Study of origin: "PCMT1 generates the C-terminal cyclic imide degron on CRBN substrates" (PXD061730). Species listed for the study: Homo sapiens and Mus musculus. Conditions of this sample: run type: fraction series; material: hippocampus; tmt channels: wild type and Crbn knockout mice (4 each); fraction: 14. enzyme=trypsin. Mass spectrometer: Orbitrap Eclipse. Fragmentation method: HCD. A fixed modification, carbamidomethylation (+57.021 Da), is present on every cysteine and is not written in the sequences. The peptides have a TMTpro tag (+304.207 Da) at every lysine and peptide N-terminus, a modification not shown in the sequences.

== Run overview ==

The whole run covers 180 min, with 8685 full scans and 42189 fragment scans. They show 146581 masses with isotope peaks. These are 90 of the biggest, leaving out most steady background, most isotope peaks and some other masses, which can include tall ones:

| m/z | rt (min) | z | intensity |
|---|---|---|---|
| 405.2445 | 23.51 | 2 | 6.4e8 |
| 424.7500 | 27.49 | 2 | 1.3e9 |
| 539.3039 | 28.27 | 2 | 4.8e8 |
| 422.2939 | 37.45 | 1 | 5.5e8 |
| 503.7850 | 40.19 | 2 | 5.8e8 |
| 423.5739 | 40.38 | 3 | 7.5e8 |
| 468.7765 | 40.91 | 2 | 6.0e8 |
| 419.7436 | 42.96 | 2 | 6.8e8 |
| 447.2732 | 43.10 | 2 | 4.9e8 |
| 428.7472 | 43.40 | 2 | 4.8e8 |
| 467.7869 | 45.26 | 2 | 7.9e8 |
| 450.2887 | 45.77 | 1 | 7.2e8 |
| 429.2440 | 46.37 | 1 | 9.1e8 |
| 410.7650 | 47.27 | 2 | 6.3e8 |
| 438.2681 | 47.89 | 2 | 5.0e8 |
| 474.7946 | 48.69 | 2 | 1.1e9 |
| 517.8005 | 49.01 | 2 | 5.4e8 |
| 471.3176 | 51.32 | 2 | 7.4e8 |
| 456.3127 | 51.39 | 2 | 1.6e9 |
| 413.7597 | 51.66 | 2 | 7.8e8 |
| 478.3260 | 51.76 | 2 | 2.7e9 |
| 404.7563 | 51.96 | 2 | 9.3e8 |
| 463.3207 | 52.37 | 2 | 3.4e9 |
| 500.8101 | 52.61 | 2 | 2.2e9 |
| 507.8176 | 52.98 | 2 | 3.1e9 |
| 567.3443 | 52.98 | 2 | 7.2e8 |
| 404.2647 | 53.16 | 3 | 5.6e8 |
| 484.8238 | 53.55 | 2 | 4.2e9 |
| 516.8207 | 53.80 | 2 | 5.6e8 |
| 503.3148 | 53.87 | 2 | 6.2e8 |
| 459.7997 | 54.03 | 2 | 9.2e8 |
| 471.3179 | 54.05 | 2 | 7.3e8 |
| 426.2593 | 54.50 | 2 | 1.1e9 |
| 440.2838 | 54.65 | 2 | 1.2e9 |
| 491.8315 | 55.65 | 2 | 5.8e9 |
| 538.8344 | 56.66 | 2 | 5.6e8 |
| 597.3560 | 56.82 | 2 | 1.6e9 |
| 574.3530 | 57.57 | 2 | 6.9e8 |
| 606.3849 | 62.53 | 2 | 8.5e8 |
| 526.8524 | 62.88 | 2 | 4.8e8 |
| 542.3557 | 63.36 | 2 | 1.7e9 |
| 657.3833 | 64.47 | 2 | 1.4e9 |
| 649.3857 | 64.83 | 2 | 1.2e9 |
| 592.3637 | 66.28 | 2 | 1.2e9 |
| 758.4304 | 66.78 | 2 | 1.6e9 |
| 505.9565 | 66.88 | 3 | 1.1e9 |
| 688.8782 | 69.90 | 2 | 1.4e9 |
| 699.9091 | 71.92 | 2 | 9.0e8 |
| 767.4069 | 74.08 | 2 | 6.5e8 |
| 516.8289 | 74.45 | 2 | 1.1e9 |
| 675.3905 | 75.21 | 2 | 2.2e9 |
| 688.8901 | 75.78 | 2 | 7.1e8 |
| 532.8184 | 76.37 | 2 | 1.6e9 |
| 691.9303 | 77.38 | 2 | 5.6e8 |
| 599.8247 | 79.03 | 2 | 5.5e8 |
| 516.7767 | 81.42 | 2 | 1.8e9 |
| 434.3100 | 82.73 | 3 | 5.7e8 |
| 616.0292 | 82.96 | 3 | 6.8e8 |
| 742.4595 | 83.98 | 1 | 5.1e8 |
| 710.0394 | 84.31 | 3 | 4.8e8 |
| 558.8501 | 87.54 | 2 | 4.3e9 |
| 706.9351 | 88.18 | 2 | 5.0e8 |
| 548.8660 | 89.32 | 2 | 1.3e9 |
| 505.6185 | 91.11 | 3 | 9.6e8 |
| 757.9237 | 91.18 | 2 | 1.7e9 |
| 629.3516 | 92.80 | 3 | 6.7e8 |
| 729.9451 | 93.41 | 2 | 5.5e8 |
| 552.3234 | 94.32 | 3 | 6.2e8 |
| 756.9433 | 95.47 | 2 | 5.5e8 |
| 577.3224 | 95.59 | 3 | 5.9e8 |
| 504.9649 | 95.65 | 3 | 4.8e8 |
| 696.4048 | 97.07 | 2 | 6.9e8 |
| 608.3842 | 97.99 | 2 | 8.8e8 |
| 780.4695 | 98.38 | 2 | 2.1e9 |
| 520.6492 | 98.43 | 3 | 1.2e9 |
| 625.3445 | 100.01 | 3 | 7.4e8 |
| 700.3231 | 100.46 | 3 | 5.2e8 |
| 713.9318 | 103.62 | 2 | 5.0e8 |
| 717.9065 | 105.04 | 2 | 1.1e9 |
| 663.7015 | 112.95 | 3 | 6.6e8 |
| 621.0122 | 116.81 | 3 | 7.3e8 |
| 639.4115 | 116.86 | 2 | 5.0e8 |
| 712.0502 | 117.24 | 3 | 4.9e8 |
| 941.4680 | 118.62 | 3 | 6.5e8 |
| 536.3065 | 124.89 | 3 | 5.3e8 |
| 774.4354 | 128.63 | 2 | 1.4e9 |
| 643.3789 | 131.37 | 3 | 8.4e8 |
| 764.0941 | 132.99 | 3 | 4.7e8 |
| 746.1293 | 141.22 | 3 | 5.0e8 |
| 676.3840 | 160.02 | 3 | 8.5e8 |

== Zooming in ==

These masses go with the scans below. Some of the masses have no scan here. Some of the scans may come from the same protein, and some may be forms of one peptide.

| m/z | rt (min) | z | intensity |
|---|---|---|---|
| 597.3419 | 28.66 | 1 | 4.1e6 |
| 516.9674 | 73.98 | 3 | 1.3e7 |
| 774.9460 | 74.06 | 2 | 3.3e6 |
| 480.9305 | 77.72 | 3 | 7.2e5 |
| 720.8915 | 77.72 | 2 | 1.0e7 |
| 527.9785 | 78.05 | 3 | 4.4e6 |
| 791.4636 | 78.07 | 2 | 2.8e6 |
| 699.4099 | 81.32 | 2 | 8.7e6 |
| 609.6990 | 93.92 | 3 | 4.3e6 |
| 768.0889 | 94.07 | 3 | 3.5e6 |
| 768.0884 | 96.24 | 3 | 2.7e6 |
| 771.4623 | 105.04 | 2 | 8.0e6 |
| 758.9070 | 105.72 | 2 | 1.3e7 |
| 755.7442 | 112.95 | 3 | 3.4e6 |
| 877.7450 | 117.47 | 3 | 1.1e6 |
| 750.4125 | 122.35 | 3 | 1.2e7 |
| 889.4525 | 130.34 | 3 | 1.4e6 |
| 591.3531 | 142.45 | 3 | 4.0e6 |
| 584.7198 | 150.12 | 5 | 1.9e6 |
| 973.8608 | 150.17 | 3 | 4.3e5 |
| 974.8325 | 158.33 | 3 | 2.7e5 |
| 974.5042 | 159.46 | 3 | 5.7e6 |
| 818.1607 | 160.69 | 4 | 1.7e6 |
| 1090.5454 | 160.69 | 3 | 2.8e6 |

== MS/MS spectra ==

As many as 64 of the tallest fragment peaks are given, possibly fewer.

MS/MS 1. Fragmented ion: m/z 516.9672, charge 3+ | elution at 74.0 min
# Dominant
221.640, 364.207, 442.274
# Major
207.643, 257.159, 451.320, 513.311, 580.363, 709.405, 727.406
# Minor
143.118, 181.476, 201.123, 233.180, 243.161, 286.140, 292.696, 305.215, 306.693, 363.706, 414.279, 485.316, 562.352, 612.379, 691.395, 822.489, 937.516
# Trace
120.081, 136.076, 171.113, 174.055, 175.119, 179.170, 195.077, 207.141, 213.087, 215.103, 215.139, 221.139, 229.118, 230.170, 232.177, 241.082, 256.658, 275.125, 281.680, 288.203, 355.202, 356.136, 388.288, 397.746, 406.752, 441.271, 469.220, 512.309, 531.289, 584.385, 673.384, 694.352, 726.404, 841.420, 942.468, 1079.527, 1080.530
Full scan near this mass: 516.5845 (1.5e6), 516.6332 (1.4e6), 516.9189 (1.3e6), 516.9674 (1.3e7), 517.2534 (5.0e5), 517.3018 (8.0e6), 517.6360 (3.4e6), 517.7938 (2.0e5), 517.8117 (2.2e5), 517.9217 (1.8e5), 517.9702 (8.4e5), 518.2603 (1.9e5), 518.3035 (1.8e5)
Peak labels: {"451.32": "y1+", "580.36": "y2+", "709.41": "y3+", "822.49": "y4+", "937.52": "y5+", "442.27": "b1+", "221.64": "b1++", "513.31": "b2+", "257.16": "b2++", "612.38": "b3+", "306.69": "b3++", "727.41": "b4+", "364.21": "b4++", "562.35": "y2-H2O+", "281.68": "y2-H2O++", "691.40": "y3-H2O+", "414.28": "a1+", "485.32": "a2+", "584.39": "a3+", "143.12": "internal AV-CO", "171.11": "internal AV", "201.12": "internal DI-CO", "215.10": "internal VD", "229.12": "internal DI", "286.14": "internal AVD", "305.22": "tag ion"}
Interpretation: HAVDIEEK
Confidence: 0.99
Alternative assignments: none found

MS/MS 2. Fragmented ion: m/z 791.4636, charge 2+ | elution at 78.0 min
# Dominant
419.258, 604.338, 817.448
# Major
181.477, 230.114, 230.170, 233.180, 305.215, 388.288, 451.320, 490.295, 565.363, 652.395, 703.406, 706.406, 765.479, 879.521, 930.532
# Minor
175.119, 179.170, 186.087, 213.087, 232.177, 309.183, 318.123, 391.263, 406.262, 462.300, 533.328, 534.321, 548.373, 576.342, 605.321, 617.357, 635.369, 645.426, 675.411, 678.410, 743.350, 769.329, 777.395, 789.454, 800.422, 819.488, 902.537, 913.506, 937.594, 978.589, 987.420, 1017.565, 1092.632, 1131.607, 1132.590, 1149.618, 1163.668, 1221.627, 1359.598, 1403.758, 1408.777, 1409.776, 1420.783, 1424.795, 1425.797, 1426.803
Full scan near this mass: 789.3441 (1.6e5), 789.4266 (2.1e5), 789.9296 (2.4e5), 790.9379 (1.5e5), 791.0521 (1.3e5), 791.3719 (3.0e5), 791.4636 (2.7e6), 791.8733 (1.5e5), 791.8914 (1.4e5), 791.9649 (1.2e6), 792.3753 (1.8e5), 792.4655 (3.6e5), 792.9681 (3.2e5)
Peak labels: {"451.32": "y1+", "565.36": "y2+", "652.40": "y3+", "765.48": "y4+", "879.52": "y5+", "978.59": "y6+", "1092.63": "y7+", "1163.67": "y8+", "419.26": "b1+", "490.30": "b2+", "604.34": "b3+", "703.41": "b4+", "817.45": "b5+", "930.53": "b6+", "1017.57": "b7+", "1131.61": "b8+", "635.37": "y3-NH3+", "800.42": "b5-NH3+", "913.51": "b6-NH3+", "391.26": "a1+", "462.30": "a2+", "576.34": "a3+", "675.41": "a4+", "789.45": "a5+", "902.54": "a6+", "186.09": "internal AN", "305.22": "tag ion"}
Interpretation: NANVNLSNK
Confidence: 0.99
Alternative assignments: none found

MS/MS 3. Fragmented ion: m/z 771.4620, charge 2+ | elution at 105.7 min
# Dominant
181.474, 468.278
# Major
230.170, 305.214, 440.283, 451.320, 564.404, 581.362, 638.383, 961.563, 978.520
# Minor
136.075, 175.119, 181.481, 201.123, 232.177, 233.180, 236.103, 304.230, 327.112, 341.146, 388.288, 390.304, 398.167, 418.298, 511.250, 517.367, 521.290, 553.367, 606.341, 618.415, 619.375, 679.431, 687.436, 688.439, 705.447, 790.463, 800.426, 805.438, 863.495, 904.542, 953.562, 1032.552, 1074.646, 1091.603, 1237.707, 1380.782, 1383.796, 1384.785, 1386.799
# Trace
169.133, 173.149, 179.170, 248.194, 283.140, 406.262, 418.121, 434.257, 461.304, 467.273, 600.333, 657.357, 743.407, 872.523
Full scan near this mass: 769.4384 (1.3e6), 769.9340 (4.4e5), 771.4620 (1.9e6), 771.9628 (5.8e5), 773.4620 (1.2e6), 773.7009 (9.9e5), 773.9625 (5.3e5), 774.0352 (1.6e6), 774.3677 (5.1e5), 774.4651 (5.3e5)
Peak labels: {"451.32": "y1+", "564.40": "y2+", "679.43": "y3+", "904.54": "y5+", "961.56": "y6+", "1074.65": "y7+", "468.28": "b1+", "581.36": "b2+", "638.38": "b3+", "863.50": "b5+", "978.52": "b6+", "1091.60": "b7+", "790.46": "y4-NH3+", "440.28": "a1+", "553.37": "a2+", "283.14": "internal GPQ", "341.15": "internal PQD", "398.17": "internal GPQD", "136.08": "imm Y", "305.21": "tag ion"}
Interpretation: YLGPQDLK
Confidence: 0.99
Alternative assignments: none found

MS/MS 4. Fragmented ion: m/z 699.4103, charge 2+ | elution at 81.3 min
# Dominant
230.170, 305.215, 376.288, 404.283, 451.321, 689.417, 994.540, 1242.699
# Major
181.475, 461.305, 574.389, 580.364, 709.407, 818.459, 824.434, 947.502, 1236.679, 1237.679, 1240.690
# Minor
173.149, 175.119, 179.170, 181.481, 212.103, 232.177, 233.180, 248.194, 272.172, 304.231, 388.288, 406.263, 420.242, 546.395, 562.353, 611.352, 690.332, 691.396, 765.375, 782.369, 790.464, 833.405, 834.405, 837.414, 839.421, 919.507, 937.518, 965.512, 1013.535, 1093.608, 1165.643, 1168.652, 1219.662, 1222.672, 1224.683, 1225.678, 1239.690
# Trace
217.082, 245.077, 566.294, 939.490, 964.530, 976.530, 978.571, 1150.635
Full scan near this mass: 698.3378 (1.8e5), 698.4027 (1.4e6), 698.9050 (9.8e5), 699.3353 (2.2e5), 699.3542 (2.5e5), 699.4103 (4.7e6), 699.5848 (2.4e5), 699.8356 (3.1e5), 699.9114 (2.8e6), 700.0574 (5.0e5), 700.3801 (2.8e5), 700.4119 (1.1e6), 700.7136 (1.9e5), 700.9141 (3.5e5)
Peak labels: {"451.32": "y1+", "580.36": "y2+", "709.41": "y3+", "824.43": "y4+", "937.52": "y5+", "994.54": "y6+", "404.28": "b1+", "461.31": "b2+", "574.39": "b3+", "689.42": "b4+", "818.46": "b5+", "947.50": "b6+", "562.35": "y2-H2O+", "691.40": "y3-H2O+", "919.51": "y5-H2O+", "976.53": "y6-H2O+", "376.29": "a1+", "546.40": "a3+", "790.46": "a5+", "217.08": "internal DE-CO", "245.08": "internal DE", "305.22": "tag ion"}
Interpretation: VGLDEEK
Confidence: 0.99
Alternative assignments: none found

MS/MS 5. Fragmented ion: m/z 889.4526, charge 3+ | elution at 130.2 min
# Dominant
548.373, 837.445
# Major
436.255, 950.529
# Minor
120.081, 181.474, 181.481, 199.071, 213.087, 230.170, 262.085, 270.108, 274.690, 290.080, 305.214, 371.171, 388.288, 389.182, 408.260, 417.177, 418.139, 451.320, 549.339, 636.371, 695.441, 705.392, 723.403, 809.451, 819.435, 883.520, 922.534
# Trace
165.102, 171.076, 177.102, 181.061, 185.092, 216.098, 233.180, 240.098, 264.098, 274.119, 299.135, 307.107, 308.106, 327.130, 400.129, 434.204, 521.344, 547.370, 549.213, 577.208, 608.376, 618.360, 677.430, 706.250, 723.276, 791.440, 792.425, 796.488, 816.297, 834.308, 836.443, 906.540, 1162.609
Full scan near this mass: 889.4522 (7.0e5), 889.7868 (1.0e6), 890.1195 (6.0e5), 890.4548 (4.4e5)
Peak labels: {"451.32": "y1+", "548.37": "y2+", "274.69": "y2++", "695.44": "y3+", "796.49": "y4+", "883.52": "y5+", "436.26": "b1+", "549.34": "b2+", "636.37": "b3+", "723.40": "b4+", "837.45": "b5+", "950.53": "b6+", "1162.61": "b8+", "677.43": "y3-H2O+", "618.36": "b3-H2O+", "705.39": "b4-H2O+", "819.44": "b5-H2O+", "408.26": "a1+", "521.34": "a2+", "608.38": "a3+", "809.45": "a5+", "922.53": "a6+", "185.09": "internal PD-CO", "213.09": "internal PD", "216.10": "internal QS", "262.09": "internal CE-CO", "270.11": "internal PDG", "290.08": "internal CE", "308.11": "internal FC", "400.13": "internal CEQ-H2O", "417.18": "internal PDGF", "418.14": "internal CEQ", "577.21": "internal PDGFC", "706.25": "internal PDGFCE", "120.08": "imm F", "305.21": "tag ion"}
Interpretation: MLSSNIPDGFCEQSTFPK
Confidence: 0.99
Alternative assignments: none found

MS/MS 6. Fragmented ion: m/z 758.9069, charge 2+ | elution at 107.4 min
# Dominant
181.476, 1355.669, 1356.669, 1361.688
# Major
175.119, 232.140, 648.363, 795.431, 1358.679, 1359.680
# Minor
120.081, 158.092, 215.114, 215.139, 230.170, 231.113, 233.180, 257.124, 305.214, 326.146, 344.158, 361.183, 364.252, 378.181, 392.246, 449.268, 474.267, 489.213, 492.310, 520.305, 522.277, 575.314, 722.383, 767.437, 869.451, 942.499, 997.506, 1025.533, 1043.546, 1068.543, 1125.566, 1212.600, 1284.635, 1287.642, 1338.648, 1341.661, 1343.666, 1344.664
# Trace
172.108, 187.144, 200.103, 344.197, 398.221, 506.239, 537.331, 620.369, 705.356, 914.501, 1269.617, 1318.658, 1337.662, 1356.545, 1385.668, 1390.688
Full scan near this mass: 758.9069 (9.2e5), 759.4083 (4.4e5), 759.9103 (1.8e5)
Peak labels: {"175.12": "y1+", "232.14": "y2+", "361.18": "y3+", "474.27": "y4+", "575.31": "y5+", "722.38": "y6+", "869.45": "y7+", "997.51": "y8+", "1068.54": "y9+", "1125.57": "y10+", "392.25": "b1+", "449.27": "b2+", "520.31": "b3+", "648.36": "b4+", "795.43": "b5+", "942.50": "b6+", "1043.55": "b7+", "158.09": "y1-NH3+", "215.11": "y2-NH3+", "344.16": "y3-NH3+", "705.36": "y6-NH3+", "1025.53": "b7-H2O+", "364.25": "a1+", "492.31": "a3+", "620.37": "a4+", "767.44": "a5+", "914.50": "a6+", "257.12": "internal GAQ", "120.08": "imm F", "305.21": "tag ion"}
Interpretation: SGAQFFTLEGR
Confidence: 0.99
Alternative assignments: none found

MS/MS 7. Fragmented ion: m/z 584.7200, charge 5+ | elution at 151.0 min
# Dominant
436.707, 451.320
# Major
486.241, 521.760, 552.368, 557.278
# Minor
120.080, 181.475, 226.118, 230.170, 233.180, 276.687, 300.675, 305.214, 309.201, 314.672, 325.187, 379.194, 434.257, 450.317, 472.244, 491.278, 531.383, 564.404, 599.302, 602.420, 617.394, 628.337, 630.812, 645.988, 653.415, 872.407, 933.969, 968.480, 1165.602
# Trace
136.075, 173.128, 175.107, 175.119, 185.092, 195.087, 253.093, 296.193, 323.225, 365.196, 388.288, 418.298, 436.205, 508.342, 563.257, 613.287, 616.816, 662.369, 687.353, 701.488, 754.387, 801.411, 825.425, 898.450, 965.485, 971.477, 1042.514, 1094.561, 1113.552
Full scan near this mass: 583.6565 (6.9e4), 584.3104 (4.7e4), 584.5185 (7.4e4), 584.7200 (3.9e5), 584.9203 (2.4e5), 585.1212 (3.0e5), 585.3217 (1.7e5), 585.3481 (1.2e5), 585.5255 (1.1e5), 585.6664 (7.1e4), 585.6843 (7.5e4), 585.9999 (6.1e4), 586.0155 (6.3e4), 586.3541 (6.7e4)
Peak labels: {"451.32": "y1+", "552.37": "y2+", "276.69": "y2++", "653.42": "y3+", "434.26": "b1+", "491.28": "b2+", "628.34": "b3+", "314.67": "b3++", "379.19": "b4++", "872.41": "b5+", "436.71": "b5++", "971.48": "b6+", "486.24": "b6++", "1042.51": "b7+", "521.76": "b7++", "1113.55": "b8+", "557.28": "b8++", "630.81": "b9++", "687.35": "b10++", "801.41": "b12++", "898.45": "b14++", "599.30": "b14+++", "933.97": "b15++", "968.48": "b16-H2O++", "195.09": "internal GH", "253.09": "internal DH", "120.08": "imm F", "305.21": "tag ion"}
Interpretation: EGHEDVAAFLLDHGASLSITTK
Confidence: 0.99
Alternative assignments: none found

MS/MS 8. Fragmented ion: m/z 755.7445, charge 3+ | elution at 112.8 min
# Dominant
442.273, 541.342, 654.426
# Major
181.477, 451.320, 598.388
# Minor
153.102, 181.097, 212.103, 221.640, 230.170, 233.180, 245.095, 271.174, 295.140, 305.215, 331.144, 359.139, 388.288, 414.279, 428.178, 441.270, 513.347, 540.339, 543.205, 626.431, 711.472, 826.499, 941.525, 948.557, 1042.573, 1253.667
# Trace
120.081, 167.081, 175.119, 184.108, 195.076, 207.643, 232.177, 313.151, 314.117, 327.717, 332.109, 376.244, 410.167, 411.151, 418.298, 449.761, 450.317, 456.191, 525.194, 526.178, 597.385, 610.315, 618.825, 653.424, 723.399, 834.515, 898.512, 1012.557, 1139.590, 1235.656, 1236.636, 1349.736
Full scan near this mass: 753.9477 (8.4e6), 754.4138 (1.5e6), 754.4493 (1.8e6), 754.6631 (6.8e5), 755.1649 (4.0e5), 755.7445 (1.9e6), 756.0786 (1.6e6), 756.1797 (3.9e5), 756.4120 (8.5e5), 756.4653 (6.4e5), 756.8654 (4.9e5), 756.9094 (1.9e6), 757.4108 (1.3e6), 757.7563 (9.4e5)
Peak labels: {"451.32": "y1+", "598.39": "y2+", "711.47": "y3+", "826.50": "y4+", "941.53": "y5+", "1042.57": "y6+", "1253.67": "y8+", "442.27": "b1+", "221.64": "b1++", "541.34": "b2+", "271.17": "b2++", "654.43": "b3+", "327.72": "b3++", "376.24": "b4++", "898.51": "b5+", "449.76": "b5++", "1012.56": "b6+", "1139.59": "y7-NH3+", "1235.66": "y8-H2O+", "1236.64": "y8-NH3+", "618.83": "y8-NH3++", "834.52": "b5-CH4SO+", "948.56": "b6-CH4SO+", "414.28": "a1+", "513.35": "a2+", "626.43": "a3+", "184.11": "internal NP-CO", "212.10": "internal NP", "245.10": "internal PM[+15.9949]", "295.14": "internal PNT-H2O", "313.15": "internal PNT", "332.11": "internal TDD", "359.14": "internal PM[+15.9949]N", "428.18": "internal PNTD", "456.19": "internal PM[+15.9949]NP", "543.21": "internal PNTDD", "120.08": "imm F", "305.22": "tag ion"}
Interpretation: HVIPM[+15.9949]NPNTDDLFK
Confidence: 0.99
Alternative assignments: none found

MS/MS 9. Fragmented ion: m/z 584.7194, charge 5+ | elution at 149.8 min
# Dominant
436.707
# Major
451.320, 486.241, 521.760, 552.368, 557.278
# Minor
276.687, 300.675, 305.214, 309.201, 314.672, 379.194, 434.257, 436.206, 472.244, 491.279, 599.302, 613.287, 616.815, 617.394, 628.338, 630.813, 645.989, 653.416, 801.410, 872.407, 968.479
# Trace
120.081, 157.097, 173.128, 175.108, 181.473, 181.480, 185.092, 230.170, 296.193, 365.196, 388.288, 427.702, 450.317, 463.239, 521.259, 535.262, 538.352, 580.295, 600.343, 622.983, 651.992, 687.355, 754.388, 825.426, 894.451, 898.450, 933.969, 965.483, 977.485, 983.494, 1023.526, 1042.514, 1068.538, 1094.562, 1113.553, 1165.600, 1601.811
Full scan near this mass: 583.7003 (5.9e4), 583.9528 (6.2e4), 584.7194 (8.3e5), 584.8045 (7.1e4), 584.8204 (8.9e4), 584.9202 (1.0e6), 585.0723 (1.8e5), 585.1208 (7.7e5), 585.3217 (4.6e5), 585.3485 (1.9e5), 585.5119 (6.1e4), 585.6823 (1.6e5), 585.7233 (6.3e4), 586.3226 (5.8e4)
The same precursor as scan 7. Shared peaks include scan 7's b12++, b14++, b14+++, b15++, y1+, y2+, y2++ and y3+.
Peak labels: {"451.32": "y1+", "552.37": "y2+", "276.69": "y2++", "653.42": "y3+", "434.26": "b1+", "491.28": "b2+", "628.34": "b3+", "314.67": "b3++", "379.19": "b4++", "872.41": "b5+", "436.71": "b5++", "486.24": "b6++", "1042.51": "b7+", "521.76": "b7++", "1113.55": "b8+", "557.28": "b8++", "630.81": "b9++", "687.36": "b10++", "1601.81": "b12+", "801.41": "b12++", "580.30": "b13+++", "898.45": "b14++", "599.30": "b14+++", "933.97": "b15++", "622.98": "b15+++", "977.49": "b16++", "651.99": "b16+++", "427.70": "b5-H2O++", "968.48": "b16-H2O++", "1068.54": "b18-H2O++", "600.34": "a3+", "120.08": "imm F", "305.21": "tag ion"}
Interpretation: EGHEDVAAFLLDHGASLSITTK
Confidence: 0.99
Alternative assignments: none found

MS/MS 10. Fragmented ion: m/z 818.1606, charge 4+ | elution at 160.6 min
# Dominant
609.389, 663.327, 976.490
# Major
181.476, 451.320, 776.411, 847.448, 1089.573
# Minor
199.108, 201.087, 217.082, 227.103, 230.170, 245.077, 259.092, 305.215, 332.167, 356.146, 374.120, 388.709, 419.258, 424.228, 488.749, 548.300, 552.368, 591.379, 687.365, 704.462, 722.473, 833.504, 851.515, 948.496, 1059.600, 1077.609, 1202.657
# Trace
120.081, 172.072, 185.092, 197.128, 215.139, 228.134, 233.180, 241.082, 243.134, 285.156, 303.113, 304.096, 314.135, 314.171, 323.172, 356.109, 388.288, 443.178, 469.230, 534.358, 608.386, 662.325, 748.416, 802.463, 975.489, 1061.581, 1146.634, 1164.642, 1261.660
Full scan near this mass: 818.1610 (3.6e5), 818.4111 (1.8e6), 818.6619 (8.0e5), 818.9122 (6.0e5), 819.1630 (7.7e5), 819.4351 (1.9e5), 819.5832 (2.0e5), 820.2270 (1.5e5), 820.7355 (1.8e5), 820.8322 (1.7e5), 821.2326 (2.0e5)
Peak labels: {"451.32": "y1+", "552.37": "y2+", "609.39": "y3+", "722.47": "y4+", "851.52": "y5+", "1077.61": "y7+", "1164.64": "y8+", "419.26": "b1+", "548.30": "b2+", "663.33": "b3+", "776.41": "b4+", "847.45": "b5+", "976.49": "b6+", "1089.57": "b7+", "1202.66": "b8+", "534.36": "y2-H2O+", "591.38": "y3-H2O+", "704.46": "y4-H2O+", "833.50": "y5-H2O+", "1059.60": "y7-H2O+", "1146.63": "y8-H2O+", "1261.66": "y9-H2O+", "748.42": "a4+", "948.50": "a6+", "1061.58": "a7+", "172.07": "internal NG", "185.09": "internal SP", "199.11": "internal PE-CO", "201.09": "internal AE", "215.14": "internal EL-CO", "217.08": "internal ED-CO", "227.10": "internal PE", "228.13": "internal LN", "241.08": "internal EE-H2O", "243.13": "internal EL", "245.08": "internal ED", "259.09": "internal EE", "285.16": "internal LNG", "303.11": "internal NGM", "304.10": "internal GMD", "314.14": "internal SPE", "314.17": "internal LAE", "356.11": "internal DEE-H2O", "356.15": "internal PEE", "374.12": "internal DEE", "443.18": "internal SPEE", "469.23": "internal PEEL", "305.22": "tag ion"}
Interpretation: NEDLAELLNGMDEELDSPEELGTK
Confidence: 0.99
Alternative assignments: none found

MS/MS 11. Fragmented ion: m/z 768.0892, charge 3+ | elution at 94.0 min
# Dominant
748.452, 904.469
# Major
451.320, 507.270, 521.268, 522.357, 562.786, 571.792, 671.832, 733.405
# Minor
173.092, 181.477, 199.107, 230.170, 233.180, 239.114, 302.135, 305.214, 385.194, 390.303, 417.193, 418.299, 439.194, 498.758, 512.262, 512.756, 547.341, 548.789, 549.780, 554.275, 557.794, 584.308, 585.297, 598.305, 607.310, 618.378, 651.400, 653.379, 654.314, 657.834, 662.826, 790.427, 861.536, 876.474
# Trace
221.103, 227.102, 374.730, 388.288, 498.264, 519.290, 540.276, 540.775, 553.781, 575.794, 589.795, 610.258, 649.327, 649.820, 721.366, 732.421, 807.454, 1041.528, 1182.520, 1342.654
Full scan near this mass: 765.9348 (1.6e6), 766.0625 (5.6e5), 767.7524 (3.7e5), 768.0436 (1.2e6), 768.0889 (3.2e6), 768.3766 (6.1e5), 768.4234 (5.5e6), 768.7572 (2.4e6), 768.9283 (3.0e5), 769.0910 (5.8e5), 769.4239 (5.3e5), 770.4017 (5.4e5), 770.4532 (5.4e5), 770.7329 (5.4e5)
Peak labels: {"451.32": "y1+", "522.36": "y2+", "651.40": "y3+", "748.45": "y4+", "374.73": "y4++", "861.54": "y5+", "418.30": "b1+", "547.34": "b2+", "618.38": "b3+", "733.41": "b4+", "790.43": "b5+", "904.47": "b6+", "1041.53": "b7+", "521.27": "b7++", "571.79": "b8++", "607.31": "b9++", "1342.65": "b10+", "671.83": "b10++", "721.37": "b11++", "512.26": "b7-H2O++", "512.76": "b7-NH3++", "562.79": "b8-H2O++", "598.31": "b9-H2O++", "662.83": "b10-H2O++", "390.30": "a1+", "876.47": "a6+", "173.09": "internal TA", "199.11": "internal PE-CO", "221.10": "internal HT-H2O", "227.10": "internal PE", "239.11": "internal HT", "302.14": "internal TAE", "439.19": "internal HTAE", "305.21": "tag ion"}
Interpretation: IEAN[+0.9840]GNHTAEVIPEAK
Confidence: 0.99
Alternative assignments: none found

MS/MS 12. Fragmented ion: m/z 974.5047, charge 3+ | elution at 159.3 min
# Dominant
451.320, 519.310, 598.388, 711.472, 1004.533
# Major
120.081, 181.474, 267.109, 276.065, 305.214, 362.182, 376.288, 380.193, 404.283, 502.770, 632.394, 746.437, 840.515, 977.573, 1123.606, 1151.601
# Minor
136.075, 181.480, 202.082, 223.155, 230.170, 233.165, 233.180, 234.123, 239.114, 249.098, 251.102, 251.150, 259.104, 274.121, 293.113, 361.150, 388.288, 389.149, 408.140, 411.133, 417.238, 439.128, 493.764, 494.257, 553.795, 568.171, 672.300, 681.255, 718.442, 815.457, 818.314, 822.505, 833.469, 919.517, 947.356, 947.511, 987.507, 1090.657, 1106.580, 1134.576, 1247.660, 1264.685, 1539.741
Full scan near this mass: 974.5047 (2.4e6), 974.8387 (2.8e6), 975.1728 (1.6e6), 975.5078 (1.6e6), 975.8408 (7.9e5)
Peak labels: {"451.32": "y1+", "598.39": "y2+", "711.47": "y3+", "840.52": "y4+", "977.57": "y5+", "1090.66": "y6+", "404.28": "b1+", "519.31": "b2+", "632.39": "b3+", "746.44": "b4+", "833.47": "b5+", "947.51": "b6+", "1004.53": "b7+", "1151.60": "b8+", "1264.69": "b9+", "1539.74": "b11+", "822.51": "y4-H2O+", "815.46": "b5-H2O+", "987.51": "b7-NH3+", "1134.58": "b8-NH3+", "1247.66": "b9-NH3+", "376.29": "a1+", "718.44": "a4+", "919.52": "a6+", "1123.61": "a8+", "202.08": "internal NS", "223.16": "internal LH-CO", "239.11": "internal HE-CO", "249.10": "internal HE-H2O", "251.15": "internal LH", "259.10": "internal SNG", "267.11": "internal HE", "274.12": "internal IC", "276.07": "internal CD", "293.11": "internal YE", "362.18": "internal ELH-H2O", "380.19": "internal ELH", "389.15": "internal ICD", "408.14": "internal DYE", "439.13": "internal CDY", "568.17": "internal CDYE", "120.08": "imm F", "136.08": "imm Y", "305.21": "tag ion"}
Interpretation: VDLNSNGFICDYELHELFK
Confidence: 0.99
Alternative assignments: none found

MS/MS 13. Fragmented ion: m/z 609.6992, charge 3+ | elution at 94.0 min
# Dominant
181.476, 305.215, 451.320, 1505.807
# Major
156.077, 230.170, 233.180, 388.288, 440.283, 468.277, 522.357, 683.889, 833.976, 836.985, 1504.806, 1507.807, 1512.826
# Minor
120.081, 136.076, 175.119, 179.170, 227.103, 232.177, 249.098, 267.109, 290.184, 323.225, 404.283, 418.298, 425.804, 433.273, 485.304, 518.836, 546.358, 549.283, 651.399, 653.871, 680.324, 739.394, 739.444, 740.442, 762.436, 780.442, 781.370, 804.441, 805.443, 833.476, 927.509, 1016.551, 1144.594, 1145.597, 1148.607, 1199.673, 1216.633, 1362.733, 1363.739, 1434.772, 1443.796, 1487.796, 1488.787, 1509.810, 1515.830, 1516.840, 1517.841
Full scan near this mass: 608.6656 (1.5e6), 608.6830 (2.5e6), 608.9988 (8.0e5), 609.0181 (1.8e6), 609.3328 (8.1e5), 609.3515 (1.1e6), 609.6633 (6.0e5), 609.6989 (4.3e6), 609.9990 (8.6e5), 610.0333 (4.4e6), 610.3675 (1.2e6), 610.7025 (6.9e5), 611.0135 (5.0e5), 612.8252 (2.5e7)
Peak labels: {"451.32": "y1+", "522.36": "y2+", "651.40": "y3+", "780.44": "y4+", "927.51": "y5+", "468.28": "b1+", "762.44": "y4-H2O+", "440.28": "a1+", "120.08": "imm F", "136.08": "imm Y", "305.22": "tag ion"}
Interpretation: YKFEEAK
Confidence: 0.99
Alternative assignments: none found

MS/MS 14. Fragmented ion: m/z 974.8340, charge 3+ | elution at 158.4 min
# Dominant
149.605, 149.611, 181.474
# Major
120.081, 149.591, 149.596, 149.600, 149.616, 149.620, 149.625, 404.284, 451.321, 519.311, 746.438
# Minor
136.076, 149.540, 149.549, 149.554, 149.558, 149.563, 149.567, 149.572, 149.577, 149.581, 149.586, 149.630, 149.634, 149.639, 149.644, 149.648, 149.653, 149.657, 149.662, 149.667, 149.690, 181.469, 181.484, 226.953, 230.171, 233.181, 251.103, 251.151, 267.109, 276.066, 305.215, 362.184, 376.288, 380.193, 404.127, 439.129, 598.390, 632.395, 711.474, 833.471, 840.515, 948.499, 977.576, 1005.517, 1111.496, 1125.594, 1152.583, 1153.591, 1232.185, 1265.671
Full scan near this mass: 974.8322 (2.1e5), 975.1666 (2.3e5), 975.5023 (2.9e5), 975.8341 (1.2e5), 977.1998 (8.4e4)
Relative to scan 12, this peptide measures about 0.99 Da heavier. The peaks in common include that scan's b3+, b4+, b5+, y1+, y2+, y3+, y4+ and y5+. Moved by the same mass: that scan's b6+ to 948.50, b7+ to 1005.52, b8+ to 1152.58, b9+ to 1265.67.
Peak labels: {"451.32": "y1+", "598.39": "y2+", "711.47": "y3+", "840.52": "y4+", "977.58": "y5+", "404.28": "b1+", "519.31": "b2+", "632.40": "b3+", "746.44": "b4+", "833.47": "b5+", "948.50": "b6+", "1005.52": "b7+", "1152.58": "b8+", "1265.67": "b9+", "376.29": "a1+", "362.18": "internal ELH-H2O", "380.19": "internal ELH", "439.13": "internal CDY", "120.08": "imm F", "136.08": "imm Y", "305.22": "tag ion", "1153.59": "b8+ M+1"}
Interpretation: VDLNSN[+0.9840]GFICDYELHELFK
Confidence: 0.99
Alternative assignments: none found

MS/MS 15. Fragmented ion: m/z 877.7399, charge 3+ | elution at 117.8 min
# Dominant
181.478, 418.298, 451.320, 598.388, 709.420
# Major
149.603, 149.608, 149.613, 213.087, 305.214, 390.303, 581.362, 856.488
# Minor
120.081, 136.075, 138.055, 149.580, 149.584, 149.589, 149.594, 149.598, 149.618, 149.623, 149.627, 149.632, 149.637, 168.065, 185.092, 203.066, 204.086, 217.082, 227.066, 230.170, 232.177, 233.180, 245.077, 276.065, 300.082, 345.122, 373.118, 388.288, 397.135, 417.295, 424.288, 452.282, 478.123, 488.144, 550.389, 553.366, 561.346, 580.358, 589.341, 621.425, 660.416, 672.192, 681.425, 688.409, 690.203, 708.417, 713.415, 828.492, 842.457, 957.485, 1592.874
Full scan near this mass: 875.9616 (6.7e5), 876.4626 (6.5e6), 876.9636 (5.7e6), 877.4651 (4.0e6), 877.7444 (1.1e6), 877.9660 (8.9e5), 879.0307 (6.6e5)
Peak labels: {"451.32": "y1+", "598.39": "y2+", "713.42": "y3+", "842.46": "y4+", "957.49": "y5+", "418.30": "b1+", "581.36": "b2+", "709.42": "b3+", "856.49": "b4+", "390.30": "a1+", "553.37": "a2+", "681.43": "a3+", "828.49": "a4+", "185.09": "internal PD-CO", "203.07": "internal DS", "213.09": "internal PD", "217.08": "internal DE-CO", "227.07": "internal DE-H2O", "245.08": "internal DE", "276.07": "internal DC", "373.12": "internal PDC", "478.12": "internal DCDS", "488.14": "internal PDCD", "690.20": "internal PDCDSD", "120.08": "imm F", "136.08": "imm Y", "305.21": "tag ion"}
Interpretation: IYQFPDCDSDEDEDFK
Confidence: 0.99
Alternative assignments: none found

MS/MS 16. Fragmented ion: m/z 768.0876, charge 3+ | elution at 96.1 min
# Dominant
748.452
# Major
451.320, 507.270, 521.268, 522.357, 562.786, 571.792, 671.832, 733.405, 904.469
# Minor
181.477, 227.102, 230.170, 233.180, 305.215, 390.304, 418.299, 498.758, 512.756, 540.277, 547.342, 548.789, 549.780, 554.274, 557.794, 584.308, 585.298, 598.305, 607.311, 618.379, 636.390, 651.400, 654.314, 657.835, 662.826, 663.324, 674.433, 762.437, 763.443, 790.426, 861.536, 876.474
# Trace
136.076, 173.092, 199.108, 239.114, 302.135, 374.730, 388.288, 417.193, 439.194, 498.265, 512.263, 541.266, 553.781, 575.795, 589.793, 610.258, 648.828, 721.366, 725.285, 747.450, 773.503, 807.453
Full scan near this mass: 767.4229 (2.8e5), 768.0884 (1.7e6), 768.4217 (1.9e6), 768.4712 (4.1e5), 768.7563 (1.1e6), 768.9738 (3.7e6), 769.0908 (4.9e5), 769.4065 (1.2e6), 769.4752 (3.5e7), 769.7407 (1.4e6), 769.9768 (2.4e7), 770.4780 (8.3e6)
Same precursor as scan 11, but 2 min later. Recurring here: that scan's b10++, b11++, y1+, y2+, y3+, y4+, y4++ and y5+.
Peak labels: {"451.32": "y1+", "522.36": "y2+", "651.40": "y3+", "748.45": "y4+", "374.73": "y4++", "861.54": "y5+", "418.30": "b1+", "547.34": "b2+", "618.38": "b3+", "733.41": "b4+", "790.43": "b5+", "904.47": "b6+", "521.27": "b7++", "571.79": "b8++", "607.31": "b9++", "671.83": "b10++", "721.37": "b11++", "512.26": "b7-H2O++", "512.76": "b7-NH3++", "562.79": "b8-H2O++", "598.31": "b9-H2O++", "662.83": "b10-H2O++", "663.32": "b10-NH3++", "390.30": "a1+", "762.44": "a5+", "876.47": "a6+", "173.09": "internal TA", "199.11": "internal PE-CO", "227.10": "internal PE", "239.11": "internal HT", "302.14": "internal TAE", "439.19": "internal HTAE", "305.22": "tag ion"}
Interpretation: IEAN[+0.9840]GNHTAEVIPEAK
Confidence: 0.99
Alternative assignments: none found

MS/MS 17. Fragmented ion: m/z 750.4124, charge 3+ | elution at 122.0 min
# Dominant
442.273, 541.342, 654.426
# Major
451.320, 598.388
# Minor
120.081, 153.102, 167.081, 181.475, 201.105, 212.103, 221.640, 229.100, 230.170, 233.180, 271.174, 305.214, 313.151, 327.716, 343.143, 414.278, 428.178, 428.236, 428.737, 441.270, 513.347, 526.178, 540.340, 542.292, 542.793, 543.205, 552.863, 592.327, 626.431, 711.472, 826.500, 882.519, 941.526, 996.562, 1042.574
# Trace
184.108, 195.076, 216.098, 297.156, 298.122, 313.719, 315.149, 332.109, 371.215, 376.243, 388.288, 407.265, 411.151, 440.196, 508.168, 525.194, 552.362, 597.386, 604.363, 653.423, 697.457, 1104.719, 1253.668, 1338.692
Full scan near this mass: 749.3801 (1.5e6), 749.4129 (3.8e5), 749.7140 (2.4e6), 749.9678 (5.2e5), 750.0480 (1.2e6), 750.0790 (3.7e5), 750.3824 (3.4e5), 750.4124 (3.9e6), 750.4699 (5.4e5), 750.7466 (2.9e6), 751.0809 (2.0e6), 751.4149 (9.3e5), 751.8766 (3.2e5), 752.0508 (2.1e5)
Compared with scan 8, the neutral mass is about 16.00 Da lighter. The peaks in common include scan 8's b4++, y1+, y2+, y3+, y4+, y5+, y6+ and y8+. Shifted by that mass: that scan's b5+ to 882.52, b6+ to 996.56.
Peak labels: {"451.32": "y1+", "598.39": "y2+", "711.47": "y3+", "826.50": "y4+", "941.53": "y5+", "1042.57": "y6+", "1253.67": "y8+", "442.27": "b1+", "221.64": "b1++", "541.34": "b2+", "271.17": "b2++", "654.43": "b3+", "327.72": "b3++", "376.24": "b4++", "882.52": "b5+", "996.56": "b6+", "414.28": "a1+", "513.35": "a2+", "626.43": "a3+", "184.11": "internal NP-CO", "201.11": "internal PM-CO", "212.10": "internal NP", "216.10": "internal NT", "229.10": "internal PM", "313.15": "internal PNT", "332.11": "internal TDD", "343.14": "internal PMN", "428.18": "internal PNTD", "440.20": "internal PMNP", "543.21": "internal PNTDD", "120.08": "imm F", "305.21": "tag ion"}
Interpretation: HVIPMNPNTDDLFK
Confidence: 0.99
Alternative assignments: none found

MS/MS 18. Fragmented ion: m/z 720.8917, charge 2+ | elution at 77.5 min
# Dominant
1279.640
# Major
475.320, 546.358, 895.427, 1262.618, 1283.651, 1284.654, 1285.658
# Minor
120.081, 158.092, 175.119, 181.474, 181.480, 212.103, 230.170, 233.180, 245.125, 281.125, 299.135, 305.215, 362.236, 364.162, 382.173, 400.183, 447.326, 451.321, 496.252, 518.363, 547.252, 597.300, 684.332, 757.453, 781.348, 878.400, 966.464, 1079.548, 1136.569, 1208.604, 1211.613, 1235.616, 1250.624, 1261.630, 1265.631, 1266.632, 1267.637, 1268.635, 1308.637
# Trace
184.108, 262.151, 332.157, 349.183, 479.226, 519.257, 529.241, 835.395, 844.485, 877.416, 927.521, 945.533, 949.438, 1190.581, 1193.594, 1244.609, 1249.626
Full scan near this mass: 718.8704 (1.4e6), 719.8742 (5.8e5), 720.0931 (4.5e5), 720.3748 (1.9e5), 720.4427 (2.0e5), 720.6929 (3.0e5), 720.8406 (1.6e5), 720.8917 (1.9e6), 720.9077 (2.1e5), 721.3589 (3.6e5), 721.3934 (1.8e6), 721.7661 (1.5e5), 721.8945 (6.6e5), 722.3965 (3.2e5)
Peak labels: {"175.12": "y1+", "262.15": "y2+", "349.18": "y3+", "496.25": "y4+", "597.30": "y5+", "684.33": "y6+", "895.43": "y8+", "966.46": "y9+", "1079.55": "y10+", "362.24": "b1+", "475.32": "b2+", "546.36": "b3+", "757.45": "b5+", "844.49": "b6+", "945.53": "b7+", "158.09": "y1-NH3+", "245.13": "y2-NH3+", "332.16": "y3-NH3+", "479.23": "y4-NH3+", "781.35": "y7-NH3+", "877.42": "y8-H2O+", "878.40": "y8-NH3+", "949.44": "y9-NH3+", "927.52": "b7-H2O+", "447.33": "a2+", "518.36": "a3+", "281.13": "internal PNS-H2O", "299.14": "internal PNS", "400.18": "internal PNST", "547.25": "internal PNSTF", "120.08": "imm F", "305.22": "tag ion"}
Interpretation: GLAPNSTFSSR
Confidence: 0.99
Alternative assignments: none found

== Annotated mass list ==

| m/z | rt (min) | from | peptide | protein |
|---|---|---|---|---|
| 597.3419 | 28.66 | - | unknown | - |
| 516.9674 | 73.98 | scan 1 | HAVDIEEK | Septin4 |
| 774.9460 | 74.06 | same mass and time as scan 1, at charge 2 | HAVDIEEK | Septin4 |
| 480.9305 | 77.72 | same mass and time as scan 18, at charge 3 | GLAPNSTFSSR | Ank3 |
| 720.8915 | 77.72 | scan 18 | GLAPNSTFSSR | Ank3 |
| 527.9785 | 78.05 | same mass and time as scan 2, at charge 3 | NANVNLSNK | Ank3 |
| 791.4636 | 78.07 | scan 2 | NANVNLSNK | Ank3 |
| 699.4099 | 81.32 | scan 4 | VGLDEEK | Ank3 |
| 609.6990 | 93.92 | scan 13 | YKFEEAK | Ank3 |
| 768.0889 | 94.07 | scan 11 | IEAN[+0.9840]GNHTAEVIPEAK | Ank3 |
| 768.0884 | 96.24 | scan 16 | IEAN[+0.9840]GNHTAEVIPEAK | Ank3 |
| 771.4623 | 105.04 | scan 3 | YLGPQDLK | Ank3 |
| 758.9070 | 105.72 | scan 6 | SGAQFFTLEGR | Ank3 |
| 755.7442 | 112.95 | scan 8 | HVIPM[+15.9949]NPNTDDLFK | Pls3 |
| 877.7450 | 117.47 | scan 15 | IYQFPDCDSDEDEDFK | Septin4 |
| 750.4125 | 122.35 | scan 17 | HVIPMNPNTDDLFK | Pls3 |
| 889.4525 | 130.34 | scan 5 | MLSSNIPDGFCEQSTFPK | Ank3 |
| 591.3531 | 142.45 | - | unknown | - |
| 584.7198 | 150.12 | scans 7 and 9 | EGHEDVAAFLLDHGASLSITTK | Ank3 |
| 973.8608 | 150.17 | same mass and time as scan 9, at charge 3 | EGHEDVAAFLLDHGASLSITTK | Ank3 |
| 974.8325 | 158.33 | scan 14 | VDLNSN[+0.9840]GFICDYELHELFK | Pls3 |
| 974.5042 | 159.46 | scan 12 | VDLNSNGFICDYELHELFK | Pls3 |
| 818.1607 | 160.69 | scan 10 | NEDLAELLNGMDEELDSPEELGTK | Ank3 |
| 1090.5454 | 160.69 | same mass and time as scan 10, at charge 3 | NEDLAELLNGMDEELDSPEELGTK | Ank3 |

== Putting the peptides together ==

- Scans 1 and 15: 2 peptides of Septin-4 (Septin4, P28661). These scans cover residues 191-198 and 317-332 of its 478 residues.
- Scans 2, 3, 4, 5, 6, 7, 9, 10, 11, 13, 16 and 18: 10 peptides of 480-kDa ankyrinG (Ank3, W6PPR4). These scans cover residues 542-563, 687-695, 883-890, 1097-1120, 1612-1622, 2041-2047, 2960-2977, 3445-3451, 3471-3481 and 4203-4218 of its 4332 residues.
- Scans 8, 12, 14 and 17: 2 peptides of Plastin-3 (Pls3, Q99K51). These scans cover residues 24-42 and 145-158 of its 630 residues.